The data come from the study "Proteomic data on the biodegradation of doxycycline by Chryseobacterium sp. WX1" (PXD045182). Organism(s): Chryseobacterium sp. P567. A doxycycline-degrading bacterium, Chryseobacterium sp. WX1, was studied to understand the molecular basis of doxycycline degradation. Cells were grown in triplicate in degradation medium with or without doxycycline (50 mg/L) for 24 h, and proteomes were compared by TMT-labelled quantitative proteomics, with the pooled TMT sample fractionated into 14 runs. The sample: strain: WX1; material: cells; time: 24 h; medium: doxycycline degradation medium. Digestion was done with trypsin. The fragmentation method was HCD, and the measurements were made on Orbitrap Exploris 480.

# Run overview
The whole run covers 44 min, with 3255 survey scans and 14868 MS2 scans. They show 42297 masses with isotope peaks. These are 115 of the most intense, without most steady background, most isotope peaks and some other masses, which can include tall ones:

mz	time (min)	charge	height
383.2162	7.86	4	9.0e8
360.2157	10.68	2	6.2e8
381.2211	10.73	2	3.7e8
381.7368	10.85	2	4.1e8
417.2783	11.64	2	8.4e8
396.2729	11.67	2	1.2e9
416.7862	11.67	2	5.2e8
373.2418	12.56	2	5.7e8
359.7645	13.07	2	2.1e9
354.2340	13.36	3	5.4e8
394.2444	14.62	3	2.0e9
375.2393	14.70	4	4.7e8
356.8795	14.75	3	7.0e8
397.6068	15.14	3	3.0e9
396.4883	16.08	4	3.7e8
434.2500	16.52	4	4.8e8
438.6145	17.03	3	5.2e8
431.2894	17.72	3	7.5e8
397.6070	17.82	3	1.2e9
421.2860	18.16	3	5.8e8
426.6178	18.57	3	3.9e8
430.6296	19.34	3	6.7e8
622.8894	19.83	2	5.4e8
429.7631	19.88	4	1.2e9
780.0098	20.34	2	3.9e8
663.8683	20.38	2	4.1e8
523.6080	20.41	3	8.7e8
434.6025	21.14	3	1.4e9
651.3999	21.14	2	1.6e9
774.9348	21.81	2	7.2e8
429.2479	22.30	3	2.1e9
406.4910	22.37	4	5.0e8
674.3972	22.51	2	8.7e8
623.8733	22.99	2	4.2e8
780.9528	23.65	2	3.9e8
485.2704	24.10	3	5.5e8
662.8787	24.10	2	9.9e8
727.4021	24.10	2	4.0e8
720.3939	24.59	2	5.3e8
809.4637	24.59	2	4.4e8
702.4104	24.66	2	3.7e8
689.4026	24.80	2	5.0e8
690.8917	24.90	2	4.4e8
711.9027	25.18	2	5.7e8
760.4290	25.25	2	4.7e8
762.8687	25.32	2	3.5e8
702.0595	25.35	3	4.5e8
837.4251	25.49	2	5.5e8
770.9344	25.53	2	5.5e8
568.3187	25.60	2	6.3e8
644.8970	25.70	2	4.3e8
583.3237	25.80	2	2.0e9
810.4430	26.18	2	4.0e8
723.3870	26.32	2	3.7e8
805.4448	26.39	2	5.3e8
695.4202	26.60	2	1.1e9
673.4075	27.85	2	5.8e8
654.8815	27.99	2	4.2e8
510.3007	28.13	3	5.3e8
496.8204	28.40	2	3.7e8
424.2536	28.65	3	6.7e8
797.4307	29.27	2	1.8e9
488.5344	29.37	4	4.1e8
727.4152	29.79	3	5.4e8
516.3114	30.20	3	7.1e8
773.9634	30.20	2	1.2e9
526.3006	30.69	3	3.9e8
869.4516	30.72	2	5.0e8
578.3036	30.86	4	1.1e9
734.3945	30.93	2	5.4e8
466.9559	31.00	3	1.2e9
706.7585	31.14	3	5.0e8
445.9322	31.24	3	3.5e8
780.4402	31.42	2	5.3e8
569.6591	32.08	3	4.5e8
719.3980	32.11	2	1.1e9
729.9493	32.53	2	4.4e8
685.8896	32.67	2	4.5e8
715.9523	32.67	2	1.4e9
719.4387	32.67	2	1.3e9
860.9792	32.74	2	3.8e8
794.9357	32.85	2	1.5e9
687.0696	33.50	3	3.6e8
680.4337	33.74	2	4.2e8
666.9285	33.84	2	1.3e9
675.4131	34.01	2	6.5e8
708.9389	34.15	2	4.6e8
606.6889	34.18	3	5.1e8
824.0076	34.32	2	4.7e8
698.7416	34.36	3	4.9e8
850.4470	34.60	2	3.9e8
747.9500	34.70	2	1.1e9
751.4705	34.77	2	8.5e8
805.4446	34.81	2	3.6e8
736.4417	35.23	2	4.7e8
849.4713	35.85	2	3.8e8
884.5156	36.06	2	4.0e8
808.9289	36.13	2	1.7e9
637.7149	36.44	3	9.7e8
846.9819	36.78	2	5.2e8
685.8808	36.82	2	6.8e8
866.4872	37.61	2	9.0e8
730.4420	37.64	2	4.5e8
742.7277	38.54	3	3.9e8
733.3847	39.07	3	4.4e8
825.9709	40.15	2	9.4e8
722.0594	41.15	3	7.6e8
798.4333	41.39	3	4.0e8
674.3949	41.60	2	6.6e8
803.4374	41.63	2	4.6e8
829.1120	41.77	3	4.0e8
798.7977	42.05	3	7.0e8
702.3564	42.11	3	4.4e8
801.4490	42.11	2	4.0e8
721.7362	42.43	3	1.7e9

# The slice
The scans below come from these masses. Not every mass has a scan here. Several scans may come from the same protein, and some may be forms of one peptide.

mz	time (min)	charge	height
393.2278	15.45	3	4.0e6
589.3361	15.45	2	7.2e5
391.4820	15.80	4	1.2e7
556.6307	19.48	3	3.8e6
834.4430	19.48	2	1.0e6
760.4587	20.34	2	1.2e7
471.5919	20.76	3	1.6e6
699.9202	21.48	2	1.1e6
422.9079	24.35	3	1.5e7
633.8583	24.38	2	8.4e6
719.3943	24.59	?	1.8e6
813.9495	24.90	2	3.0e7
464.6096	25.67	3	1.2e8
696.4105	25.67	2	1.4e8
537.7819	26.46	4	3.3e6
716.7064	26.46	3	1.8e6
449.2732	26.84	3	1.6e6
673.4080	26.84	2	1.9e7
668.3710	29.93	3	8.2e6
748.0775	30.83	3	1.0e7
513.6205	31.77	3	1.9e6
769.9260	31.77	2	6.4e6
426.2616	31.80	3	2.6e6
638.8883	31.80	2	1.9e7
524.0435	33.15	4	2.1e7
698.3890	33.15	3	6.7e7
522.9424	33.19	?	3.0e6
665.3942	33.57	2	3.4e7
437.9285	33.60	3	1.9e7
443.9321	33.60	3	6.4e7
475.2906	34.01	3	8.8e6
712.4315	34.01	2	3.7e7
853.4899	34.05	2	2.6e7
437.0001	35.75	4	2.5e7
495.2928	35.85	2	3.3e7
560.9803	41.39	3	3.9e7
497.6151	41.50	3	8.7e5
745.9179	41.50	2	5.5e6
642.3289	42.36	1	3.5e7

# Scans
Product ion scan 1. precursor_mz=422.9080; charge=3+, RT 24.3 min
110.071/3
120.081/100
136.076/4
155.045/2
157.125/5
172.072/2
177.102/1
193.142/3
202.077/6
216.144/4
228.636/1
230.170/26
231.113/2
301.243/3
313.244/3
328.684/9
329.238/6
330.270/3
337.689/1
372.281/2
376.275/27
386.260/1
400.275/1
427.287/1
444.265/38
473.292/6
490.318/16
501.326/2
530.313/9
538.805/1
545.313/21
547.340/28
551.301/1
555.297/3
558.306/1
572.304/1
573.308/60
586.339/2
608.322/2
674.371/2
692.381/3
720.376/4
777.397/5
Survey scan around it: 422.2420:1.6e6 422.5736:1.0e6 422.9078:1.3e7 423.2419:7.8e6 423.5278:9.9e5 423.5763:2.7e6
Candidates, best first: {"(tmt)-VDEFGNK(tmt)": "very likely, 90%"}
Source protein: DUF4294 domain-containing protein (EU348_21200, A0A411DTA9, Chryseobacterium indologenes)
Ions assigned: y1 (376.275); y2 (490.318); y3 (547.340); b1 (329.238); b2 (444.265); b3 (573.308); b4 (720.376); b5 (777.397); y2-NH3 (473.292); y3-NH3 (530.313); b3-H2O (555.297); a1 (301.243); a3 (545.313); a4 (692.381); int(GN) (172.072); imm F (120.081); intact tag (230.170)

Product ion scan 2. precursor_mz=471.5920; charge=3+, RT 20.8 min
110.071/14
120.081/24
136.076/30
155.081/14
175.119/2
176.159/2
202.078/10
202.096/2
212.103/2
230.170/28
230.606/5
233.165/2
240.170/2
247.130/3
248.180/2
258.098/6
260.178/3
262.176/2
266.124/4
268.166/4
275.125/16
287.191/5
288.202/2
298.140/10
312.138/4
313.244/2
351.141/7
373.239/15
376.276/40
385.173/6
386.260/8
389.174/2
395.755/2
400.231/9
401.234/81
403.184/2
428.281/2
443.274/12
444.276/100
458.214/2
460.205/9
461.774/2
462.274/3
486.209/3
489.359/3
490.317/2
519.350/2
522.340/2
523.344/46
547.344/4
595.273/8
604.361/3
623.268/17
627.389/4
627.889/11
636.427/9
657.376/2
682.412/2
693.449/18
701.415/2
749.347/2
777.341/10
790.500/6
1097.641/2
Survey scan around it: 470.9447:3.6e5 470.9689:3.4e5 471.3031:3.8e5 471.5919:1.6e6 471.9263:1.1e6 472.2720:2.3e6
Candidates, best first: {"HHQGYPGLFK(tmt)": "near certain, 99%"}
Source protein: SDR family NAD(P)-dependent oxidoreductase (EU348_06880, A0A411DKQ0, Chryseobacterium indologenes)
Ions assigned: y1 (376.276); y2 (523.344); y2++ (262.176); y3 (636.427); y4 (693.449); y5 (790.500); y5++ (395.755); b2 (275.125); b3 (403.184); b3++ (202.096); b4 (460.205); b4++ (230.606); b5 (623.268); b5++ (312.138); b7 (777.341); b7++ (389.174); b3-H2O (385.173); a2 (247.130); a5 (595.273); a7 (749.347); int(PG) (155.081); int(HQ) (266.124); int(PGL) (268.166); int(HQGY) (486.209); imm H (110.071); imm F (120.081); imm Y (136.076); intact tag (230.170)

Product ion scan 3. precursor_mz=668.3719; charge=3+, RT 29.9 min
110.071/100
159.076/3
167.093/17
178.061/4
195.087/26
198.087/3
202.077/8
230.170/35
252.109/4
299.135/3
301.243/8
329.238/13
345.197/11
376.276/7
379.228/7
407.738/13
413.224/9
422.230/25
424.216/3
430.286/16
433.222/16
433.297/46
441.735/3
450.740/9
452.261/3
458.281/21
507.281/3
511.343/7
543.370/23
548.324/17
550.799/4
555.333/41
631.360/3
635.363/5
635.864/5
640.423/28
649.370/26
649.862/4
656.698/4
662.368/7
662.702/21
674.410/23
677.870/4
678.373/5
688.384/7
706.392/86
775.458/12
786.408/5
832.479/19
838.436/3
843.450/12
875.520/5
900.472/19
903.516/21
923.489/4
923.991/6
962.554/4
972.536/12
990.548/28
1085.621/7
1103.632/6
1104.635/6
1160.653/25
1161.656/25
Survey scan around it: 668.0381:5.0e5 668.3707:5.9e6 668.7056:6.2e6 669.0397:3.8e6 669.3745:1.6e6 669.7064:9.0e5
Candidates, best first: {"(tmt)-VTLMTGASLGHGTDGK(tmt)": "near certain, 99%"}
Source protein: Succinate CoA transferase (EU348_15530, A0A411DQ81, Chryseobacterium indologenes)
Ions assigned: y1 (376.276); y2 (433.297); y3 (548.324); y4 (649.370); y5 (706.392); y6 (843.450); y6++ (422.230); y7 (900.472); y7++ (450.740); y8++ (507.281); y9++ (550.799); b1 (329.238); b2 (430.286); b3 (543.370); b4 (674.410); b5 (775.458); b6 (832.479); b7 (903.516); b8 (990.548); b9 (1103.632); b10 (1160.653); b12++ (677.870); y4-H2O (631.360); y5-H2O (688.384); y6-H2O++ (413.224); y7-H2O++ (441.735); b8-H2O (972.536); b9-H2O (1085.621); a1 (301.243); a7 (875.520); a8 (962.554); precursor-H2O+++ (662.368); int(TG) (159.076); int(GH-CO) (167.093); int(GH) (195.087); int(GHG) (252.109); imm H (110.071); intact tag (230.170); b12++ isotope (678.373); b9 isotope (1104.635); b10 isotope (1161.656)

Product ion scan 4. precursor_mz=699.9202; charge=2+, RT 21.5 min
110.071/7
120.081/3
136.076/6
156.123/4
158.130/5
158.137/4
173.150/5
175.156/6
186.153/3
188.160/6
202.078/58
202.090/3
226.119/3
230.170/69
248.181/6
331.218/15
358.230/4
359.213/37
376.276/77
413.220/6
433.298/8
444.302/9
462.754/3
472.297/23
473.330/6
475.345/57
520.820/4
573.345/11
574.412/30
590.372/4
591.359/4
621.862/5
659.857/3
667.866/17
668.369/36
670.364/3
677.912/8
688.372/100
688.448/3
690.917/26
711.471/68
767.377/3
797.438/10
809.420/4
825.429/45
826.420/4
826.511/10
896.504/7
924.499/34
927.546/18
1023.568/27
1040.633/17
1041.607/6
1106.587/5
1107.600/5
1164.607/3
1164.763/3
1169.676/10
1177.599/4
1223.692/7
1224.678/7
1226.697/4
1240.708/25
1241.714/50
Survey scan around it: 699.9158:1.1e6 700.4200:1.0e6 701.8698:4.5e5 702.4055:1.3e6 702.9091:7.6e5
Candidates, best first: {"(tmt)-ELTDHVVK(tmt)": "near certain, 99%"}
Source protein: VWA domain-containing protein (EG352_10730, A0A1Z3W412, Chryseobacterium indologenes)
Ions assigned: y1 (376.276); y2 (475.345); y3 (574.412); y4 (711.471); y6 (927.546); y7 (1040.633); y7++ (520.820); b1 (359.213); b2 (472.297); b3 (573.345); b4 (688.372); b5 (825.429); b5++ (413.220); b6 (924.499); b6++ (462.754); b7 (1023.568); b4-H2O (670.364); a1 (331.218); a2 (444.302); a5 (797.438); a6 (896.504); precursor-H2O++ (690.917); imm H (110.071); intact tag (230.170)

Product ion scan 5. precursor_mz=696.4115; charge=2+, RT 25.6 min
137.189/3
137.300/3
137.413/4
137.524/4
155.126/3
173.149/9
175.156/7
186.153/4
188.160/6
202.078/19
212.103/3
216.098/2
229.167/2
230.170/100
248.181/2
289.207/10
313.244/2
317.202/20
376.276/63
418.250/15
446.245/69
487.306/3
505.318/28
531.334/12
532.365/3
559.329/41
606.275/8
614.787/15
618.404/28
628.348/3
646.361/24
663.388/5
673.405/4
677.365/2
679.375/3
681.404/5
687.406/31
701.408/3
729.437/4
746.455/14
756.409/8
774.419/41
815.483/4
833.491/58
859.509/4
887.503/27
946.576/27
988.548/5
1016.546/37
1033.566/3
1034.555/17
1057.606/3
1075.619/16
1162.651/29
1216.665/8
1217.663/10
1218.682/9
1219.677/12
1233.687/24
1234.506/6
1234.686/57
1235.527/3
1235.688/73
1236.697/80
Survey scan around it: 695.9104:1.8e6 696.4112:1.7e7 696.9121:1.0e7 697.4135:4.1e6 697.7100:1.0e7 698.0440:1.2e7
Candidates, best first: {"(tmt)-SEISQLEK(tmt)": "near certain, 99%"}
Source protein: Type VI secretion system contractile sheath protein TssC (EU348_16560, A0A411DQQ7, Chryseobacterium indologenes)
Ions assigned: y1 (376.276); y2 (505.318); y3 (618.404); y4 (746.455); y5 (833.491); y6 (946.576); y7 (1075.619); b1 (317.202); b2 (446.245); b3 (559.329); b4 (646.361); b5 (774.419); b6 (887.503); b7 (1016.546); y2-H2O (487.306); y4-NH3 (729.437); y5-H2O (815.483); y7-H2O (1057.606); b4-H2O (628.348); b5-H2O (756.409); a1 (289.207); a2 (418.250); a3 (531.334); a6 (859.509); a7 (988.548); precursor-H2O++ (687.406); int(SQ) (216.098); intact tag (230.170)

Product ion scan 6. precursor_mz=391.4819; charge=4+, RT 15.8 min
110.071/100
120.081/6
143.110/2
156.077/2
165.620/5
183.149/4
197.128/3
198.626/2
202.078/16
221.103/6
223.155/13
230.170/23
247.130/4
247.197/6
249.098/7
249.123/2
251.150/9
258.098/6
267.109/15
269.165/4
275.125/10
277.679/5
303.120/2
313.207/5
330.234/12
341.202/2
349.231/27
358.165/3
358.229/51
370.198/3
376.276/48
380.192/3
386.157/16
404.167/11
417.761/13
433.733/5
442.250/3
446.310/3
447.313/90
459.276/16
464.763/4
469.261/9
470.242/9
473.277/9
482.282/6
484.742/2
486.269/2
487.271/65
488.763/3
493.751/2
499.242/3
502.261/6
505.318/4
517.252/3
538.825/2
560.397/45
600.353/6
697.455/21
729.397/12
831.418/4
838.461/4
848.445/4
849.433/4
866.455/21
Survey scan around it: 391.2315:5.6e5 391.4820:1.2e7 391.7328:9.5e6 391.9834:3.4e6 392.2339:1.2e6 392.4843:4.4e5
Candidates, best first: {"(tmt)-QEIEHHIAK(tmt)": "near certain, 99%"}
Source protein: TonB-dependent receptor (EU348_05590, A0A411DJZ5, Chryseobacterium indologenes)
Ions assigned: y1 (376.276); y2 (447.313); y3 (560.397); y4 (697.455); y4++ (349.231); y5++ (417.761); y6++ (482.282); y7++ (538.825); b1 (358.229); b2 (487.271); b3 (600.353); b4 (729.397); b5 (866.455); b5++ (433.733); b6++ (502.261); y6-H2O++ (473.277); b2-H2O (469.261); b2-NH3 (470.242); b5-H2O (848.445); b5-NH3 (849.433); b6-NH3++ (493.751); a1 (330.234); a2 (459.276); a5 (838.461); int(HI-CO) (223.155); int(HH-CO) (247.130); int(EH-H2O) (249.098); int(HI) (251.150); int(EH) (267.109); int(HH) (275.125); int(IEH) (380.192); int(EHH-H2O) (386.157); int(EHH) (404.167); int(IEHH) (517.252); imm H (110.071); intact tag (230.170)

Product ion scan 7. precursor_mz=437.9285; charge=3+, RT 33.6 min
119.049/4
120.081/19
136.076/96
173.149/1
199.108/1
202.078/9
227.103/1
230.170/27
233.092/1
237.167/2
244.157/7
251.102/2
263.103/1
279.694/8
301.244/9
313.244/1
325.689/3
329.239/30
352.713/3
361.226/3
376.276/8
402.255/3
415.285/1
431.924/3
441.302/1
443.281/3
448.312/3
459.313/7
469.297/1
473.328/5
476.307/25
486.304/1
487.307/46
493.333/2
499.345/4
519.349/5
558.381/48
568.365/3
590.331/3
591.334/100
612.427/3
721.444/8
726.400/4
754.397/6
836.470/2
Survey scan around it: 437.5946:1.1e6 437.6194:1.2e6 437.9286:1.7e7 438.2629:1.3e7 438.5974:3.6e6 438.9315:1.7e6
Candidates, best first: {"(tmt)-VFDYVT(-h2o)K(tmt)": "very likely, 90%"}
Source protein: Type VI secretion system contractile sheath protein TssC (EU348_16560, A0A411DQQ7, Chryseobacterium indologenes)
Ions assigned: y1 (376.276); y2 (459.313); y3 (558.381); y3++ (279.694); y4 (721.444); y4++ (361.226); y5 (836.470); b1 (329.239); b2 (476.307); b3 (591.334); b4 (754.397); y2-H2O (441.302); y4-NH3++ (352.713); a1 (301.244); a2 (448.312); a4 (726.400); precursor-H2O+++ (431.924); int(FD) (263.103); imm F (120.081); imm Y (136.076); intact tag (230.170)

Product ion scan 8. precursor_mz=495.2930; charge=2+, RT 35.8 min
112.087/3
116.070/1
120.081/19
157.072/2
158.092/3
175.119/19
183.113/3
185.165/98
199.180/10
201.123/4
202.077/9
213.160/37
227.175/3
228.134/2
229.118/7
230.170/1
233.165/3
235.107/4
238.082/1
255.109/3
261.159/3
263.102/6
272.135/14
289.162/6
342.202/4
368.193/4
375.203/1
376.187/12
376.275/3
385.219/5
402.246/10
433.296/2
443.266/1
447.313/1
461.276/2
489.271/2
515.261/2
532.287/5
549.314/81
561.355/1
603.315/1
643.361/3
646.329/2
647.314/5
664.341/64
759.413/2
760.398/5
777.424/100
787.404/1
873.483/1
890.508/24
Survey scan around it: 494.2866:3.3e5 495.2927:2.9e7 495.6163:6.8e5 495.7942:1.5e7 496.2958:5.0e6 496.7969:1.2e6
Candidates, best first: {"VLLDFLNR": "near certain, 99%"}
Source protein: Type VI secretion system contractile sheath protein TssC (EU348_16560, A0A411DQQ7, Chryseobacterium indologenes)
Ions assigned: y1 (175.119); y2 (289.162); y3 (402.246); y4 (549.314); y5 (664.341); y6 (777.424); y7 (890.508); b2 (213.160); y1-NH3 (158.092); y2-NH3 (272.135); y3-NH3 (385.219); y4-NH3 (532.287); y5-H2O (646.329); y5-NH3 (647.314); y6-H2O (759.413); y6-NH3 (760.398); y7-NH3 (873.483); a2 (185.165); int(LL-CO) (199.180); int(LD-CO) (201.123); int(LL) (227.175); int(LN) (228.134); int(LD) (229.118); int(FL-CO) (233.165); int(DF-CO) (235.107); int(FL) (261.159); int(DF) (263.102); int(LLD) (342.202); int(FLN) (375.203); int(LDF) (376.187); int(LLDF) (489.271); imm R-NH3 (112.087); imm F (120.081)

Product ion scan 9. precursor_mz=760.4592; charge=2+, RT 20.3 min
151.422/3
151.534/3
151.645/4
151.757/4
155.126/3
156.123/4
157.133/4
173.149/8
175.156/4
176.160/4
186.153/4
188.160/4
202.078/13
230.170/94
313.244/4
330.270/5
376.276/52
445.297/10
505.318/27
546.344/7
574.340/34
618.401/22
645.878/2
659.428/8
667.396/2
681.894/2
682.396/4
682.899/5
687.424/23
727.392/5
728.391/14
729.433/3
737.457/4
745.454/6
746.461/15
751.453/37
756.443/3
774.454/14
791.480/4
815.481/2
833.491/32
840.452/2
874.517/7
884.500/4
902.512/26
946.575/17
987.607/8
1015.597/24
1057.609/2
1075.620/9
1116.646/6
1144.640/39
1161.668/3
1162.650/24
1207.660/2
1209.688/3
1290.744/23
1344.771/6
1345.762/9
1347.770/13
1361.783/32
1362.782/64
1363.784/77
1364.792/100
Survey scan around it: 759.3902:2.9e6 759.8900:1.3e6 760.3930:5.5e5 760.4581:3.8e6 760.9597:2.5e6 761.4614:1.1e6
Relative to scan 5, this peptide measures about 128.10 Da heavier. Shared peaks include scan 5's y1, y2, y3, y4, y5, y6 and y7. Moved by the same mass: that scan's b1 to 445.297 (b2 here), b2 to 574.340 (b3 here), b3 to 687.424 (b4 here), b4 to 774.454 (b5 here), b5 to 902.512 (b6 here).
Candidates, best first: {"K(tmt)SEISQLEK(tmt)": "likely, 75%", "(tmt)-KSEISQLEK(tmt)": "long shot, 20%"}
Source protein: Type VI secretion system contractile sheath protein TssC (EU348_16560, A0A411DQQ7, Chryseobacterium indologenes)
Ions assigned for the leading candidate: y1 (376.276); y2 (505.318); y3 (618.401); y4 (746.461); y5 (833.491); y6 (946.575); y7 (1075.620); y8 (1162.650); b2 (445.297); b3 (574.340); b4 (687.424); b5 (774.454); b6 (902.512); b7 (1015.597); b8 (1144.640); y4-NH3 (729.433); y5-H2O (815.481); y7-H2O (1057.609); b5-H2O (756.443); b6-H2O (884.500); a1 (330.270); a3 (546.344); a4 (659.428); a6 (874.517); a7 (987.607); a8 (1116.646); precursor-H2O++ (751.453); intact tag (230.170)

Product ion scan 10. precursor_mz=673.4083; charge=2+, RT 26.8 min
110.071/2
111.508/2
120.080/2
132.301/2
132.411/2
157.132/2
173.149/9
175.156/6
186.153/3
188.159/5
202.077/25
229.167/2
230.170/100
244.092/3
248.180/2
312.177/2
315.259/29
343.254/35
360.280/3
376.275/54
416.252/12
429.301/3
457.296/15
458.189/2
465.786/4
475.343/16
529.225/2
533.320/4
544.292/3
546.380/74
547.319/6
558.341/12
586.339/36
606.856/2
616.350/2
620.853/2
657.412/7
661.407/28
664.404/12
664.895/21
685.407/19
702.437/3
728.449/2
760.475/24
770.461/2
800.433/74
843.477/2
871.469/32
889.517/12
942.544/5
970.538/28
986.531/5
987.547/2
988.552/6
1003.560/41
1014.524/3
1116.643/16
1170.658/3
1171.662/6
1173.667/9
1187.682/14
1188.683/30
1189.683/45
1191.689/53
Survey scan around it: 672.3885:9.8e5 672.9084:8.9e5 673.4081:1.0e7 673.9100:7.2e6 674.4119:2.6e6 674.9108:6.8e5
Candidates, best first: {"(tmt)-INEVDAVK(tmt)": "near certain, 99%"}
Source protein: Type VI secretion system contractile sheath protein TssC (EU348_16560, A0A411DQQ7, Chryseobacterium indologenes)
Ions assigned: y1 (376.275); y2 (475.343); y3 (546.380); y4 (661.407); y5 (760.475); y6 (889.517); y7 (1003.560); b1 (343.254); b2 (457.296); b3 (586.339); b4 (685.407); b5 (800.433); b6 (871.469); b7 (970.538); y7-NH3 (986.531); a1 (315.259); a2 (429.301); a3 (558.341); a4 (657.412); a6 (843.477); a7 (942.544); precursor-H2O++ (664.404); precursor-NH3++ (664.895); int(NE) (244.092); int(NEVD) (458.189); intact tag (230.170)

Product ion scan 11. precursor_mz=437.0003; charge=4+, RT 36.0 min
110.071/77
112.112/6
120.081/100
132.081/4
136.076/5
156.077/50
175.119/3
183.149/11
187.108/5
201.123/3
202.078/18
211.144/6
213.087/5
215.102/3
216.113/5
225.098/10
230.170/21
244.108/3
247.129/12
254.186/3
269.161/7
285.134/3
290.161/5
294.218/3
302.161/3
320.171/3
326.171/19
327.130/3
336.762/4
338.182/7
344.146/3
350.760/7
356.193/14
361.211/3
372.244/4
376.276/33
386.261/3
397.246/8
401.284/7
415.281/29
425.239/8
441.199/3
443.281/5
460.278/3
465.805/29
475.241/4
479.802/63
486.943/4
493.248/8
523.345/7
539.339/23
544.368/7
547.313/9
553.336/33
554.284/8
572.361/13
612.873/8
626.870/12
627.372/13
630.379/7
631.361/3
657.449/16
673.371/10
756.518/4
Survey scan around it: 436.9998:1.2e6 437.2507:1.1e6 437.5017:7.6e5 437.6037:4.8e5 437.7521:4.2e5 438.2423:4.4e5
Candidates, best first: {"(tmt)-K(tmt)LEEFFHSLH": "near certain, 99%"}
Source protein: Iron-containing alcohol dehydrogenase (EU348_09480, A0A411DM07, Chryseobacterium indologenes)
Ions assigned: y1 (156.077); y2 (269.161); y3 (356.193); y4 (493.248); y4++ (247.129); b1++ (294.218); b2++ (350.760); b3++ (415.281); b4++ (479.802); b5++ (553.336); b6++ (626.870); y3-H2O (338.182); y4-H2O (475.241); int(SL) (201.123); int(HS) (225.098); int(FH) (285.134); imm H (110.071); imm F (120.081); intact tag (230.170); b6++ isotope (627.372)

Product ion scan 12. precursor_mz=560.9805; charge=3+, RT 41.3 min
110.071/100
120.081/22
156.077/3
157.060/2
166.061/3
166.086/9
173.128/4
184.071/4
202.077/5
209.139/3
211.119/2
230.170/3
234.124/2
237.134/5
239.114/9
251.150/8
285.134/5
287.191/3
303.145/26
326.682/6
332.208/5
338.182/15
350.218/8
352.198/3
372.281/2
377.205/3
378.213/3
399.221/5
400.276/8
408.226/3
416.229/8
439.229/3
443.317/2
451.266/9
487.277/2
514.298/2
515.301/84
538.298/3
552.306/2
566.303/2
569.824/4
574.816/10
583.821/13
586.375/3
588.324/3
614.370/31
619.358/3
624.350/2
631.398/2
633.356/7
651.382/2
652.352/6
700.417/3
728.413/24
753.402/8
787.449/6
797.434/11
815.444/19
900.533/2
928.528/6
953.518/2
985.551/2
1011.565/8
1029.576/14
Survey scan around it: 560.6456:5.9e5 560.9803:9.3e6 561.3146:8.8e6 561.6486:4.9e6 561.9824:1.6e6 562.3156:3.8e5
Candidates, best first: {"(tmt)-GLDVNSLTHVIHF": "near certain, 99%"}
Source protein: DEAD/DEAH box helicase (EU348_16960, A0A411DR08, Chryseobacterium indologenes)
Ions assigned: y1 (166.086); y2 (303.145); y3 (416.229); y5 (652.352); y5++ (326.682); y6 (753.402); y6++ (377.205); y8 (953.518); b1 (287.191); b2 (400.276); b3 (515.301); b4 (614.370); b5 (728.413); b6 (815.444); b7 (928.528); b8 (1029.576); b9++ (583.821); b10++ (633.356); y2-H2O (285.134); b6-H2O (797.434); b8-H2O (1011.565); b9-H2O++ (574.816); b10-H2O++ (624.350); a2 (372.281); a4 (586.375); a5 (700.417); a6 (787.449); a7 (900.533); int(HV-CO) (209.139); int(TH-CO) (211.119); int(HV) (237.134); int(TH) (239.114); int(IH) (251.150); int(THV) (338.182); int(HVI) (350.218); int(LTH) (352.198); int(SLTH) (439.229); int(LTHV) (451.266); int(HVIH) (487.277); imm H (110.071); imm F (120.081); intact tag (230.170)

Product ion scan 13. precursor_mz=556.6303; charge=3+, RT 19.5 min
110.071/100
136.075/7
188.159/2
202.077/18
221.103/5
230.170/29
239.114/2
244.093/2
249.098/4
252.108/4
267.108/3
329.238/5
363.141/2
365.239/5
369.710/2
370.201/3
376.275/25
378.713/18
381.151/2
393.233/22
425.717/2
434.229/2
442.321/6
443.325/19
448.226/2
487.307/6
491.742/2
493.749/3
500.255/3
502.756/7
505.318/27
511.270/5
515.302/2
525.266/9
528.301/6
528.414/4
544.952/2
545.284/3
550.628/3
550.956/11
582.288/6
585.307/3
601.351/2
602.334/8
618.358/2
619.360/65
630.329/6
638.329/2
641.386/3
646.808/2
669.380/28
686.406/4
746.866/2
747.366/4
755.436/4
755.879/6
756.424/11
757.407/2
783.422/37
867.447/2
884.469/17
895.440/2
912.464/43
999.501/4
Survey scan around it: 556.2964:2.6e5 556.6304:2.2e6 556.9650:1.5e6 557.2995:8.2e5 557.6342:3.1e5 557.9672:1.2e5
Candidates, best first: {"(tmt)-YYINEHNEK(tmt)": "near certain, 99%"}
Source protein: TIGR02452 family protein (EU348_19295, A0A411DU71, Chryseobacterium indologenes)
Ions assigned: y1 (376.275); y2 (505.318); y3 (619.360); y4 (756.424); y4++ (378.713); y6 (999.501); y6++ (500.255); y8++ (638.329); b1 (393.233); b3 (669.380); b4 (783.422); b5 (912.464); b6++ (525.266); b7++ (582.288); b8++ (646.808); y2-H2O (487.307); y3-H2O (601.351); y3-NH3 (602.334); y4-H2O++ (369.710); y4-NH3++ (370.201); y5-H2O (867.447); y5-H2O++ (434.229); y6-NH3++ (491.742); b5-NH3 (895.440); a1 (365.239); a2 (528.301); a3 (641.386); a5 (884.469); precursor-H2O+++ (550.628); precursor-NH3+++ (550.956); int(EH-CO) (239.114); int(NE) (244.093); int(EH-H2O) (249.098); int(HN) (252.108); int(EH) (267.108); int(NEH-H2O) (363.141); int(NEH) (381.151); imm H (110.071); imm Y (136.075); intact tag (230.170)

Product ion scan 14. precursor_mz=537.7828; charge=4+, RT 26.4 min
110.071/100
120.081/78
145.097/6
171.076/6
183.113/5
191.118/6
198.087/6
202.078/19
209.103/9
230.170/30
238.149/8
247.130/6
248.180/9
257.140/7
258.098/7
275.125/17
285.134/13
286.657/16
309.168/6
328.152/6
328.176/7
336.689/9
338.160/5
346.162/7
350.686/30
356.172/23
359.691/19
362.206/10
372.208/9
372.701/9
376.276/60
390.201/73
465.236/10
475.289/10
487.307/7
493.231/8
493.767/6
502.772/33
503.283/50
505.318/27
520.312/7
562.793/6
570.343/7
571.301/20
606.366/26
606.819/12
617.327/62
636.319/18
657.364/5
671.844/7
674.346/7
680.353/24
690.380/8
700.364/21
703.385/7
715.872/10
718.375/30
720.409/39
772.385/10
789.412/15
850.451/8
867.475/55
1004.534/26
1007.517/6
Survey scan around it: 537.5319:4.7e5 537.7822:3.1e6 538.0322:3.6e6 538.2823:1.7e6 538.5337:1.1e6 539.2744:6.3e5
Candidates, best first: {"(tmt)-C(cam)LNTAFAHHFNTEK(tmt)": "near certain, 99%"}
Source protein: SDR family NAD(P)-dependent oxidoreductase (EU348_06880, A0A411DKQ0, Chryseobacterium indologenes)
Ions assigned: y1 (376.276); y2 (505.318); y3 (606.366); y4 (720.409); y5 (867.475); y6 (1004.534); y6++ (502.772); y7++ (571.301); y8++ (606.819); y9++ (680.353); y10++ (715.872); b1 (390.201); b2 (503.283); b3 (617.327); b4 (718.375); b5 (789.412); b7 (1007.517); y2-H2O (487.307); y4-NH3 (703.385); y5-NH3 (850.451); y6-H2O++ (493.767); y7-NH3++ (562.793); y9-NH3++ (671.844); b4-H2O (700.364); b5-NH3 (772.385); a1 (362.206); a2 (475.289); a4 (690.380); int(AH) (209.103); int(HH-CO) (247.130); int(HF-CO) (257.140); int(HH) (275.125); int(HF) (285.134); int(AHH) (346.162); int(FAH) (356.172); int(FAHH) (493.231); imm H (110.071); imm F (120.081); intact tag (230.170)

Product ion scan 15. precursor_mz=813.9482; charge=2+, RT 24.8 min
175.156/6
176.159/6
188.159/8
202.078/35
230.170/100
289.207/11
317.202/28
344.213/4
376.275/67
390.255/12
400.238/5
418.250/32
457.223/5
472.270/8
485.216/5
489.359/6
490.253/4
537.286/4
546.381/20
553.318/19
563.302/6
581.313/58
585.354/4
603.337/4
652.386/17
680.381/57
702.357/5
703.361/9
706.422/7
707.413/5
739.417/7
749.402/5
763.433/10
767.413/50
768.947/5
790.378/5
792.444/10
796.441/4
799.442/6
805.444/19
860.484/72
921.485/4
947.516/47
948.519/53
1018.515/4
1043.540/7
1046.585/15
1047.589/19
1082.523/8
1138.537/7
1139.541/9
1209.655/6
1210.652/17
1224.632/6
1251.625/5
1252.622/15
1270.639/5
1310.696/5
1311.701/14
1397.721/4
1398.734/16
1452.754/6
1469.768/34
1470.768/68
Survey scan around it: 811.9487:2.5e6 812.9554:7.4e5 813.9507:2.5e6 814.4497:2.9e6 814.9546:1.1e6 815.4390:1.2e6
Candidates, best first: {"(tmt)-STYVSPGC(cam)GIK(tmt)": "near certain, 99%"}
Source protein: Lipoprotein (EU348_02105, A0A411DI12, Chryseobacterium indologenes)
Ions assigned: y1 (376.275); y2 (489.359); y3 (546.381); y5 (763.433); y6 (860.484); y7 (947.516); y8 (1046.585); y9 (1209.655); y10 (1310.696); b1 (317.202); b2 (418.250); b3 (581.313); b4 (680.381); b5 (767.413); b7 (921.485); b9 (1138.537); b10 (1251.625); b2-H2O (400.238); b3-H2O (563.302); b5-H2O (749.402); a1 (289.207); a2 (390.255); a3 (553.318); a4 (652.386); a5 (739.417); int(PGC(cam)GI) (485.216); intact tag (230.170); y7 isotope (948.519); y8 isotope (1047.589); b9 isotope (1139.541)

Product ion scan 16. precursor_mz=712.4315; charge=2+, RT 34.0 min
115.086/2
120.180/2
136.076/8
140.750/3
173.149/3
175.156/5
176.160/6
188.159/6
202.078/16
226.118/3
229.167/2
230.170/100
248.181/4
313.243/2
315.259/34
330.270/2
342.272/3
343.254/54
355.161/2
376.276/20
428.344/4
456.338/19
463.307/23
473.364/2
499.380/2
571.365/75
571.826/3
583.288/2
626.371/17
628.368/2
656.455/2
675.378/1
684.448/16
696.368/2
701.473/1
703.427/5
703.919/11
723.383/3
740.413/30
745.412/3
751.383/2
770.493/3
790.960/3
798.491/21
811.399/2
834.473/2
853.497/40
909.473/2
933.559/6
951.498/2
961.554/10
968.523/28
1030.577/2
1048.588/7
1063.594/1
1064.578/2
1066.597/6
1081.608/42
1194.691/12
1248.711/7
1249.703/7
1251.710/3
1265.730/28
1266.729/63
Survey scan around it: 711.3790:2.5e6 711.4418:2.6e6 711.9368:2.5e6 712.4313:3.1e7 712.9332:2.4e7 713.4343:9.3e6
Candidates, best first: {"(tmt)-IIDINYSK(tmt)": "near certain, 98%"}
Source protein: SDR family NAD(P)-dependent oxidoreductase (EU348_16805, A0A411DQW2, Chryseobacterium indologenes)
Ions assigned: y1 (376.276); y2 (463.307); y3 (626.371); y4 (740.413); y5 (853.497); y6 (968.523); y7 (1081.608); b1 (343.254); b2 (456.338); b3 (571.365); b4 (684.448); b5 (798.491); b6 (961.554); b7 (1048.588); y4-NH3 (723.383); y6-NH3 (951.498); y7-H2O (1063.594); y7-NH3 (1064.578); b7-H2O (1030.577); a1 (315.259); a2 (428.344); a4 (656.455); a5 (770.493); a6 (933.559); precursor-H2O++ (703.427); precursor-NH3++ (703.919); imm Y (136.076); intact tag (230.170)

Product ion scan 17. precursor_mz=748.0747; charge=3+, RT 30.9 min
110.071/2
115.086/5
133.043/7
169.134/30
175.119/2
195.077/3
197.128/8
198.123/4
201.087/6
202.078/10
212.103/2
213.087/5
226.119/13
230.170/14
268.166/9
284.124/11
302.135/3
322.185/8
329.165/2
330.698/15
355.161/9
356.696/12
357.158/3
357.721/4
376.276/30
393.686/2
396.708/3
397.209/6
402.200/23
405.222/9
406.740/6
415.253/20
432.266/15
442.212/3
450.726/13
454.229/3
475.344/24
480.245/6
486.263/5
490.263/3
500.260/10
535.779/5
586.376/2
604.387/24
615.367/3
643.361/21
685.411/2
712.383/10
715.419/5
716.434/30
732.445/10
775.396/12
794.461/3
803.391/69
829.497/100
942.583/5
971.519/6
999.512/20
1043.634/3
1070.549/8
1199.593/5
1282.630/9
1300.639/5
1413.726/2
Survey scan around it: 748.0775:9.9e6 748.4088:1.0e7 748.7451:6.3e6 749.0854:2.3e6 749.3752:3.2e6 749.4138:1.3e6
Candidates, best first: {"(tmt)-TTPNC(cam)PVAETLPQEVK(tmt)": "near certain, 99%"}
Source protein: SUF system Fe-S cluster assembly protein (EG352_15400, A0A1Z3W6F9, Chryseobacterium indologenes)
Ions assigned: y1 (376.276); y2 (475.344); y3 (604.387); y4 (732.445); y5 (829.497); y5++ (415.253); y6 (942.583); y7 (1043.634); b2 (432.266); b4 (643.361); b5 (803.391); b7 (999.512); b8 (1070.549); b9 (1199.593); b10 (1300.639); b11 (1413.726); y3-H2O (586.376); y4-NH3 (715.419); y4-H2O++ (357.721); y5-NH3++ (406.740); b10-H2O (1282.630); a4 (615.367); a5 (775.396); a7 (971.519); int(PV-CO) (169.134); int(PV) (197.128); int(PQ-CO) (198.123); int(AE) (201.087); int(PN) (212.103); int(PQ) (226.119); int(PVA) (268.166); int(AET-H2O) (284.124); int(AET) (302.135); int(PQE) (355.161); int(C(cam)PV) (357.158); int(PVAE) (397.209); int(PQEV) (454.229); imm C(cam) (133.043); intact tag (230.170)

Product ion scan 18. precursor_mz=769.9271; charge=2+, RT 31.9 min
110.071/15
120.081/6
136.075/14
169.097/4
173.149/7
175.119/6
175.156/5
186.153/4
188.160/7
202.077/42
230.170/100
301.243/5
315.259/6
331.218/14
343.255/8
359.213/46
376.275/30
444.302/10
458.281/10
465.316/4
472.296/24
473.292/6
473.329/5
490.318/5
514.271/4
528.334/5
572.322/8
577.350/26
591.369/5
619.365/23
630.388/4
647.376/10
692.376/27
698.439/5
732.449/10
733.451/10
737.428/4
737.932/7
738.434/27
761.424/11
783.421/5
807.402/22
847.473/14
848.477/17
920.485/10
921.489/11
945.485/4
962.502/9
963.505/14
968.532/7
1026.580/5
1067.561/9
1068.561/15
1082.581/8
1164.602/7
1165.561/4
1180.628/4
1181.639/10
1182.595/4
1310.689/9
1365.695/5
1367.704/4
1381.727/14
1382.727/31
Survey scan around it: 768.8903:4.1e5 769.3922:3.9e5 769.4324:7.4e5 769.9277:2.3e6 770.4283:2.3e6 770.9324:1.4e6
Candidates, best first: {"(tmt)-EIFLN(deam)DSNK(tmt)": "near certain, 99%"}
Source protein: Type VI secretion system contractile sheath protein TssC (EU348_16560, A0A411DQQ7, Chryseobacterium indologenes)
Ions assigned: y1 (376.275); y2 (490.318); y3 (577.350); y4 (692.376); y5 (807.402); y6 (920.485); y7 (1067.561); b1 (359.213); b2 (472.296); b3 (619.365); b4 (732.449); b5 (847.473); b6 (962.502); y2-NH3 (473.292); a1 (331.218); a2 (444.302); a3 (591.369); imm F (120.081); intact tag (230.170); y6 isotope (921.489)

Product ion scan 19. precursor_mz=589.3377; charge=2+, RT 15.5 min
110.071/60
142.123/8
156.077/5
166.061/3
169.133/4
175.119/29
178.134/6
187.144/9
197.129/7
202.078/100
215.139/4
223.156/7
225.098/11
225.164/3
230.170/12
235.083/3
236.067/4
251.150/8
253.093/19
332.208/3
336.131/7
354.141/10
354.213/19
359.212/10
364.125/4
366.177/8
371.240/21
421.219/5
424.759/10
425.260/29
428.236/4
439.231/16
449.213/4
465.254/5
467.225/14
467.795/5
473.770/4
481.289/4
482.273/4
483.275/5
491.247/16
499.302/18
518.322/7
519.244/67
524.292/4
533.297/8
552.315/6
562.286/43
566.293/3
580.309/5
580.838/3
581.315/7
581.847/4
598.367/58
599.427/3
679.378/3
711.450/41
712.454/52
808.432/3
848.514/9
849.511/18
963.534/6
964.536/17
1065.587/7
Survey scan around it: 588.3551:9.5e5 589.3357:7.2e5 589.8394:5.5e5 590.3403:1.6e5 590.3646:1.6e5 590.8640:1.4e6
Candidates, best first: {"LTDHLVQPVR": "near certain, 99%"}
Source protein: SDR family NAD(P)-dependent oxidoreductase (EU348_06880, A0A411DKQ0, Chryseobacterium indologenes)
Ions assigned: y1 (175.119); y3 (371.240); y4 (499.302); y5 (598.367); y6 (711.450); y7 (848.514); y7++ (424.759); y8 (963.534); y8++ (482.273); b2 (215.139); b4 (467.225); b5 (580.309); b6 (679.378); y3-NH3 (354.213); y4-H2O (481.289); b2-H2O (197.129); b4-H2O (449.213); a2 (187.144); a4 (439.231); a5 (552.315); int(TDH-H2O) (336.131); int(TDH) (354.141); int(DHL) (366.177); imm H (110.071)

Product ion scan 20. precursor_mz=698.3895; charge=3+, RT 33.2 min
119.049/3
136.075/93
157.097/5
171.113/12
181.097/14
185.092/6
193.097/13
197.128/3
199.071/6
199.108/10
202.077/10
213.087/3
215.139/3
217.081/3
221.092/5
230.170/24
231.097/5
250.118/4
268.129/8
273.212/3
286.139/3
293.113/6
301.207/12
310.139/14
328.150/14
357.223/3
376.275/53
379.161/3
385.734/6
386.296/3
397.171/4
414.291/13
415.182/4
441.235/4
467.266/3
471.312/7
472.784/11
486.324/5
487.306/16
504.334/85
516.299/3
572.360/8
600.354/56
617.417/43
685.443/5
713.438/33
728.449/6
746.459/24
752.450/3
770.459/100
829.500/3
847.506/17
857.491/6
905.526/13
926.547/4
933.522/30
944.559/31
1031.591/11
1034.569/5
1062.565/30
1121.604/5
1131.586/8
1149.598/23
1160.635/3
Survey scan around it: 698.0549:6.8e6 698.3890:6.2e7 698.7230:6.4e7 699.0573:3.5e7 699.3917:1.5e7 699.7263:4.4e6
Candidates, best first: {"(tmt)-AIGELGYESPTEIQK(tmt)": "near certain, 99%"}
Source protein: DEAD/DEAH box helicase (EU348_16960, A0A411DR08, Chryseobacterium indologenes)
Ions assigned: y1 (376.275); y2 (504.334); y3 (617.417); y4 (746.459); y5 (847.506); y6 (944.559); y6++ (472.784); y7 (1031.591); y7++ (516.299); y8 (1160.635); b1 (301.207); b2 (414.291); b3 (471.312); b4 (600.354); b5 (713.438); b6 (770.459); b7 (933.522); b8 (1062.565); b9 (1149.598); y2-H2O (486.324); y2-NH3 (487.306); y4-H2O (728.449); y5-H2O (829.500); y6-H2O (926.547); b6-H2O (752.450); b9-H2O (1131.586); a1 (273.212); a2 (386.296); a4 (572.360); a5 (685.443); a7 (905.526); a8 (1034.569); a9 (1121.604); int(SP-CO) (157.097); int(IG) (171.113); int(PT-H2O) (181.097); int(SP) (185.092); int(GY-CO) (193.097); int(ES-H2O) (199.071); int(PT) (199.108); int(TE-H2O) (213.087); int(ES) (217.081); int(GY) (221.092); int(TE) (231.097); int(SPT-H2O) (268.129); int(SPT) (286.139); int(YE) (293.113); int(PTE-H2O) (310.139); int(PTE) (328.150); int(ESPT) (415.182); int(PTEI) (441.235); imm Y (136.075); intact tag (230.170)

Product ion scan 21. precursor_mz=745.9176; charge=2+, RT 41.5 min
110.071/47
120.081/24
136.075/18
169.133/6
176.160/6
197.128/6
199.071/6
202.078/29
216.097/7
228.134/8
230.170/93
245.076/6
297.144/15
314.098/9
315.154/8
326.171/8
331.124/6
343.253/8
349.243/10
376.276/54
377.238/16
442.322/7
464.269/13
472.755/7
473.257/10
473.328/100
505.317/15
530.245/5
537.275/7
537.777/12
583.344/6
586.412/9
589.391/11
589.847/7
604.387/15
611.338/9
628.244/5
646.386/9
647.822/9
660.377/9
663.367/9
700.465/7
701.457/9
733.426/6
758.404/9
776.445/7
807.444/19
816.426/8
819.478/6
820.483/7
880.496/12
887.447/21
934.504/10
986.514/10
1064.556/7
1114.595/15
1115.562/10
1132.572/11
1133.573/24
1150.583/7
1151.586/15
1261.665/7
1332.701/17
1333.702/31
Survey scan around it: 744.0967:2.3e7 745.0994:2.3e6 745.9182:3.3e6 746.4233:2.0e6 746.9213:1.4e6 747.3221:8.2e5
Candidates, best first: {"(tmt)-FSFFEVEK(tmt)": "near certain, 99%"}
Source protein: DEAD/DEAH box helicase (EU348_16960, A0A411DR08, Chryseobacterium indologenes)
Ions assigned: y1 (376.276); y2 (505.317); y3 (604.387); y4 (733.426); y5 (880.496); y7 (1114.595); b1 (377.238); b2 (464.269); b3 (611.338); b4 (758.404); b5 (887.447); b6 (986.514); b7 (1115.562); a1 (349.243); a3 (583.344); imm F (120.081); intact tag (230.170)

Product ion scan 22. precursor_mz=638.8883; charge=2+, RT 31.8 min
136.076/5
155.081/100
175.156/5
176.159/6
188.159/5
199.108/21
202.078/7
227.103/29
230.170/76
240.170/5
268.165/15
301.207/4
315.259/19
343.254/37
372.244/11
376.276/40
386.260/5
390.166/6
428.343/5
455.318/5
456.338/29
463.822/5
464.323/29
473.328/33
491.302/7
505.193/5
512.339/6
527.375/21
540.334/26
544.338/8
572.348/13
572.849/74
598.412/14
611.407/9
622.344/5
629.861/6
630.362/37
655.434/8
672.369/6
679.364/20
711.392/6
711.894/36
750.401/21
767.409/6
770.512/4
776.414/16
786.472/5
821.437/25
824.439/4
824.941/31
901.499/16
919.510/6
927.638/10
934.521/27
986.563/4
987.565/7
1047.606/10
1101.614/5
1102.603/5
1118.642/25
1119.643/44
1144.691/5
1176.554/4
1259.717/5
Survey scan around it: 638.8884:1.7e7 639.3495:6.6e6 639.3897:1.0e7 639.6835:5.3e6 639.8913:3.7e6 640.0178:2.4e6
Candidates, best first: {"(tmt)-LLAAGMDK(tmt)": "near certain, 99%"}
Source protein: SDR family NAD(P)-dependent oxidoreductase (EU348_06880, A0A411DKQ0, Chryseobacterium indologenes)
Ions assigned: y1 (376.276); y2 (491.302); y3 (622.344); y4 (679.364); y5 (750.401); y6 (821.437); y7 (934.521); b1 (343.254); b2 (456.338); b3 (527.375); b4 (598.412); b5 (655.434); b6 (786.472); b7 (901.499); a1 (315.259); a2 (428.343); intact tag (230.170)

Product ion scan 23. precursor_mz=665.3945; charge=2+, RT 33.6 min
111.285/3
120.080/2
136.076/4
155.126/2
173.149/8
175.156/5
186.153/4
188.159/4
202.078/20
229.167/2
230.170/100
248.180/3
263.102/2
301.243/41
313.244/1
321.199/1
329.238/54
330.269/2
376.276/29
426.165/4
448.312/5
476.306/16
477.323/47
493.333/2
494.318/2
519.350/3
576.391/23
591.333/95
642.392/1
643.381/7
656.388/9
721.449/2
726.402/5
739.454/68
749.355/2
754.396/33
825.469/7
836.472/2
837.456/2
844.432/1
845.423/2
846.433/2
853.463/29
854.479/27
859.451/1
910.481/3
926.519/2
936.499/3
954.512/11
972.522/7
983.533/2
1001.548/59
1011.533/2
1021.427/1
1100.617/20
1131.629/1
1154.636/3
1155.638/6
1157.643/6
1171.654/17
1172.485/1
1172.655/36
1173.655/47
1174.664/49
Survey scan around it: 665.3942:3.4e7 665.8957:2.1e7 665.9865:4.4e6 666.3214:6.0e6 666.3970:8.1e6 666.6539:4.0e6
Relative to scan 7, this peptide measures about 18.01 Da heavier. The peaks in common include scan 7's b1, b2, b3, b4 and y1. Moved by the same mass: that scan's y2 to 477.323, y3 to 576.391, y4 to 739.454, y5 to 854.479.
Candidates, best first: {"(tmt)-VFDYVTK(tmt)": "near certain, 99%"}
Source protein: Type VI secretion system contractile sheath protein TssC (EU348_16560, A0A411DQQ7, Chryseobacterium indologenes)
Ions assigned: y1 (376.276); y2 (477.323); y3 (576.391); y4 (739.454); y5 (854.479); y6 (1001.548); b1 (329.238); b2 (476.306); b3 (591.333); b4 (754.396); b5 (853.463); b6 (954.512); y4-H2O (721.449); y5-H2O (836.472); y5-NH3 (837.456); y6-H2O (983.533); b6-H2O (936.499); a1 (301.243); a2 (448.312); a4 (726.402); a5 (825.469); a6 (926.519); precursor-H2O++ (656.388); int(FD) (263.102); int(FDY) (426.165); imm F (120.080); imm Y (136.076); intact tag (230.170)

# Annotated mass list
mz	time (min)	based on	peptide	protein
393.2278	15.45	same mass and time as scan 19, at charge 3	LTDHLVQPVR	SDR family NAD(P)-dependent oxidoreductase (A0A411DKQ0)
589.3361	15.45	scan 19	LTDHLVQPVR	SDR family NAD(P)-dependent oxidoreductase (A0A411DKQ0)
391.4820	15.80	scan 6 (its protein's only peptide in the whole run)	(tmt)-QEIEHHIAK(tmt)	TonB-dependent receptor (A0A411DJZ5) (rests on one peptide)
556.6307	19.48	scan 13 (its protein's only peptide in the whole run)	(tmt)-YYINEHNEK(tmt)	TIGR02452 family protein (A0A411DU71) (rests on one peptide)
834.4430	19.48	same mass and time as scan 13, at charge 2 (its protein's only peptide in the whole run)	(tmt)-YYINEHNEK(tmt)	TIGR02452 family protein (A0A411DU71) (rests on one peptide)
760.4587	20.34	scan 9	K(tmt)SEISQLEK(tmt) (site uncertain)	Type VI secretion system contractile sheath protein TssC (A0A411DQQ7)
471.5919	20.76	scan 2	HHQGYPGLFK(tmt)	SDR family NAD(P)-dependent oxidoreductase (A0A411DKQ0)
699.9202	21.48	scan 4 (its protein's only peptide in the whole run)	(tmt)-ELTDHVVK(tmt)	VWA domain-containing protein (A0A1Z3W412) (rests on one peptide)
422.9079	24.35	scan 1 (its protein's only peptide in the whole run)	(tmt)-VDEFGNK(tmt)	DUF4294 domain-containing protein (A0A411DTA9) (rests on one peptide)
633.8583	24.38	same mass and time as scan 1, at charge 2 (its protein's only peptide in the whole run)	(tmt)-VDEFGNK(tmt)	DUF4294 domain-containing protein (A0A411DTA9) (rests on one peptide)
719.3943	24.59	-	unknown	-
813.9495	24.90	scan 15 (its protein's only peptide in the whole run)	(tmt)-STYVSPGC(cam)GIK(tmt)	Lipoprotein (A0A411DI12) (rests on one peptide)
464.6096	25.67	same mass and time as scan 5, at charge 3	(tmt)-SEISQLEK(tmt)	Type VI secretion system contractile sheath protein TssC (A0A411DQQ7)
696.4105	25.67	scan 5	(tmt)-SEISQLEK(tmt)	Type VI secretion system contractile sheath protein TssC (A0A411DQQ7)
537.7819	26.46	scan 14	(tmt)-C(cam)LNTAFAHHFNTEK(tmt)	SDR family NAD(P)-dependent oxidoreductase (A0A411DKQ0)
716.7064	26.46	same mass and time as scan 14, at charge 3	(tmt)-C(cam)LNTAFAHHFNTEK(tmt)	SDR family NAD(P)-dependent oxidoreductase (A0A411DKQ0)
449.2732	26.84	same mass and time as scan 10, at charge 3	(tmt)-INEVDAVK(tmt)	Type VI secretion system contractile sheath protein TssC (A0A411DQQ7)
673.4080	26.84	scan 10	(tmt)-INEVDAVK(tmt)	Type VI secretion system contractile sheath protein TssC (A0A411DQQ7)
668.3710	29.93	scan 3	(tmt)-VTLMTGASLGHGTDGK(tmt)	Succinate CoA transferase (A0A411DQ81)
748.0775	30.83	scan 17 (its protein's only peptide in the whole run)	(tmt)-TTPNC(cam)PVAETLPQEVK(tmt)	SUF system Fe-S cluster assembly protein (A0A1Z3W6F9) (rests on one peptide)
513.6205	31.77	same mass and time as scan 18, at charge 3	(tmt)-EIFLN(deam)DSNK(tmt)	Type VI secretion system contractile sheath protein TssC (A0A411DQQ7)
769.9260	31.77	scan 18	(tmt)-EIFLN(deam)DSNK(tmt)	Type VI secretion system contractile sheath protein TssC (A0A411DQQ7)
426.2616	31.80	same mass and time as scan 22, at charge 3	(tmt)-LLAAGMDK(tmt)	SDR family NAD(P)-dependent oxidoreductase (A0A411DKQ0)
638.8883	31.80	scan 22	(tmt)-LLAAGMDK(tmt)	SDR family NAD(P)-dependent oxidoreductase (A0A411DKQ0)
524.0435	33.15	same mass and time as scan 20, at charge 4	(tmt)-AIGELGYESPTEIQK(tmt)	DEAD/DEAH box helicase (A0A411DR08)
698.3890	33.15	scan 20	(tmt)-AIGELGYESPTEIQK(tmt)	DEAD/DEAH box helicase (A0A411DR08)
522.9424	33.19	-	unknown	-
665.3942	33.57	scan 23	(tmt)-VFDYVTK(tmt)	Type VI secretion system contractile sheath protein TssC (A0A411DQQ7)
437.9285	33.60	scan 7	(tmt)-VFDYVT(-h2o)K(tmt)	Type VI secretion system contractile sheath protein TssC (A0A411DQQ7)
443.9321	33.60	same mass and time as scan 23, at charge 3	(tmt)-VFDYVTK(tmt)	Type VI secretion system contractile sheath protein TssC (A0A411DQQ7)
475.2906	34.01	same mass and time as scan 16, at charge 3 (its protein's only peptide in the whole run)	(tmt)-IIDINYSK(tmt)	SDR family NAD(P)-dependent oxidoreductase (A0A411DQW2) (rests on one peptide)
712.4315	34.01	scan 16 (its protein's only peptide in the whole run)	(tmt)-IIDINYSK(tmt)	SDR family NAD(P)-dependent oxidoreductase (A0A411DQW2) (rests on one peptide)
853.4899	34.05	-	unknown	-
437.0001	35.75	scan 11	(tmt)-K(tmt)LEEFFHSLH	Iron-containing alcohol dehydrogenase (A0A411DM07)
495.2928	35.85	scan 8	VLLDFLNR	Type VI secretion system contractile sheath protein TssC (A0A411DQQ7)
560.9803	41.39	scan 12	(tmt)-GLDVNSLTHVIHF	DEAD/DEAH box helicase (A0A411DR08)
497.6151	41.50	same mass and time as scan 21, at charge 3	(tmt)-FSFFEVEK(tmt)	DEAD/DEAH box helicase (A0A411DR08)
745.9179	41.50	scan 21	(tmt)-FSFFEVEK(tmt)	DEAD/DEAH box helicase (A0A411DR08)
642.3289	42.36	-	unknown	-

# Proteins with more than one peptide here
- Scans 2, 14, 19 and 22: 4 peptides of SDR family NAD(P)-dependent oxidoreductase (EU348_06880, A0A411DKQ0, Chryseobacterium indologenes). These scans cover residues 531-544, 547-554, 1424-1433 and 1987-1996 of its 2341 residues.
- Scans 5, 7, 8, 9, 10, 18 and 23: 6 peptides of Type VI secretion system contractile sheath protein TssC (EU348_16560, A0A411DQQ7, Chryseobacterium indologenes). These scans cover residues 58-66, 295-302, 307-315 and 352-366 of its 453 residues.
- Scans 12, 20 and 21: 3 peptides of DEAD/DEAH box helicase (EU348_16960, A0A411DR08, Chryseobacterium indologenes). These scans cover residues 16-30, 305-317 and 532-539 of its 565 residues.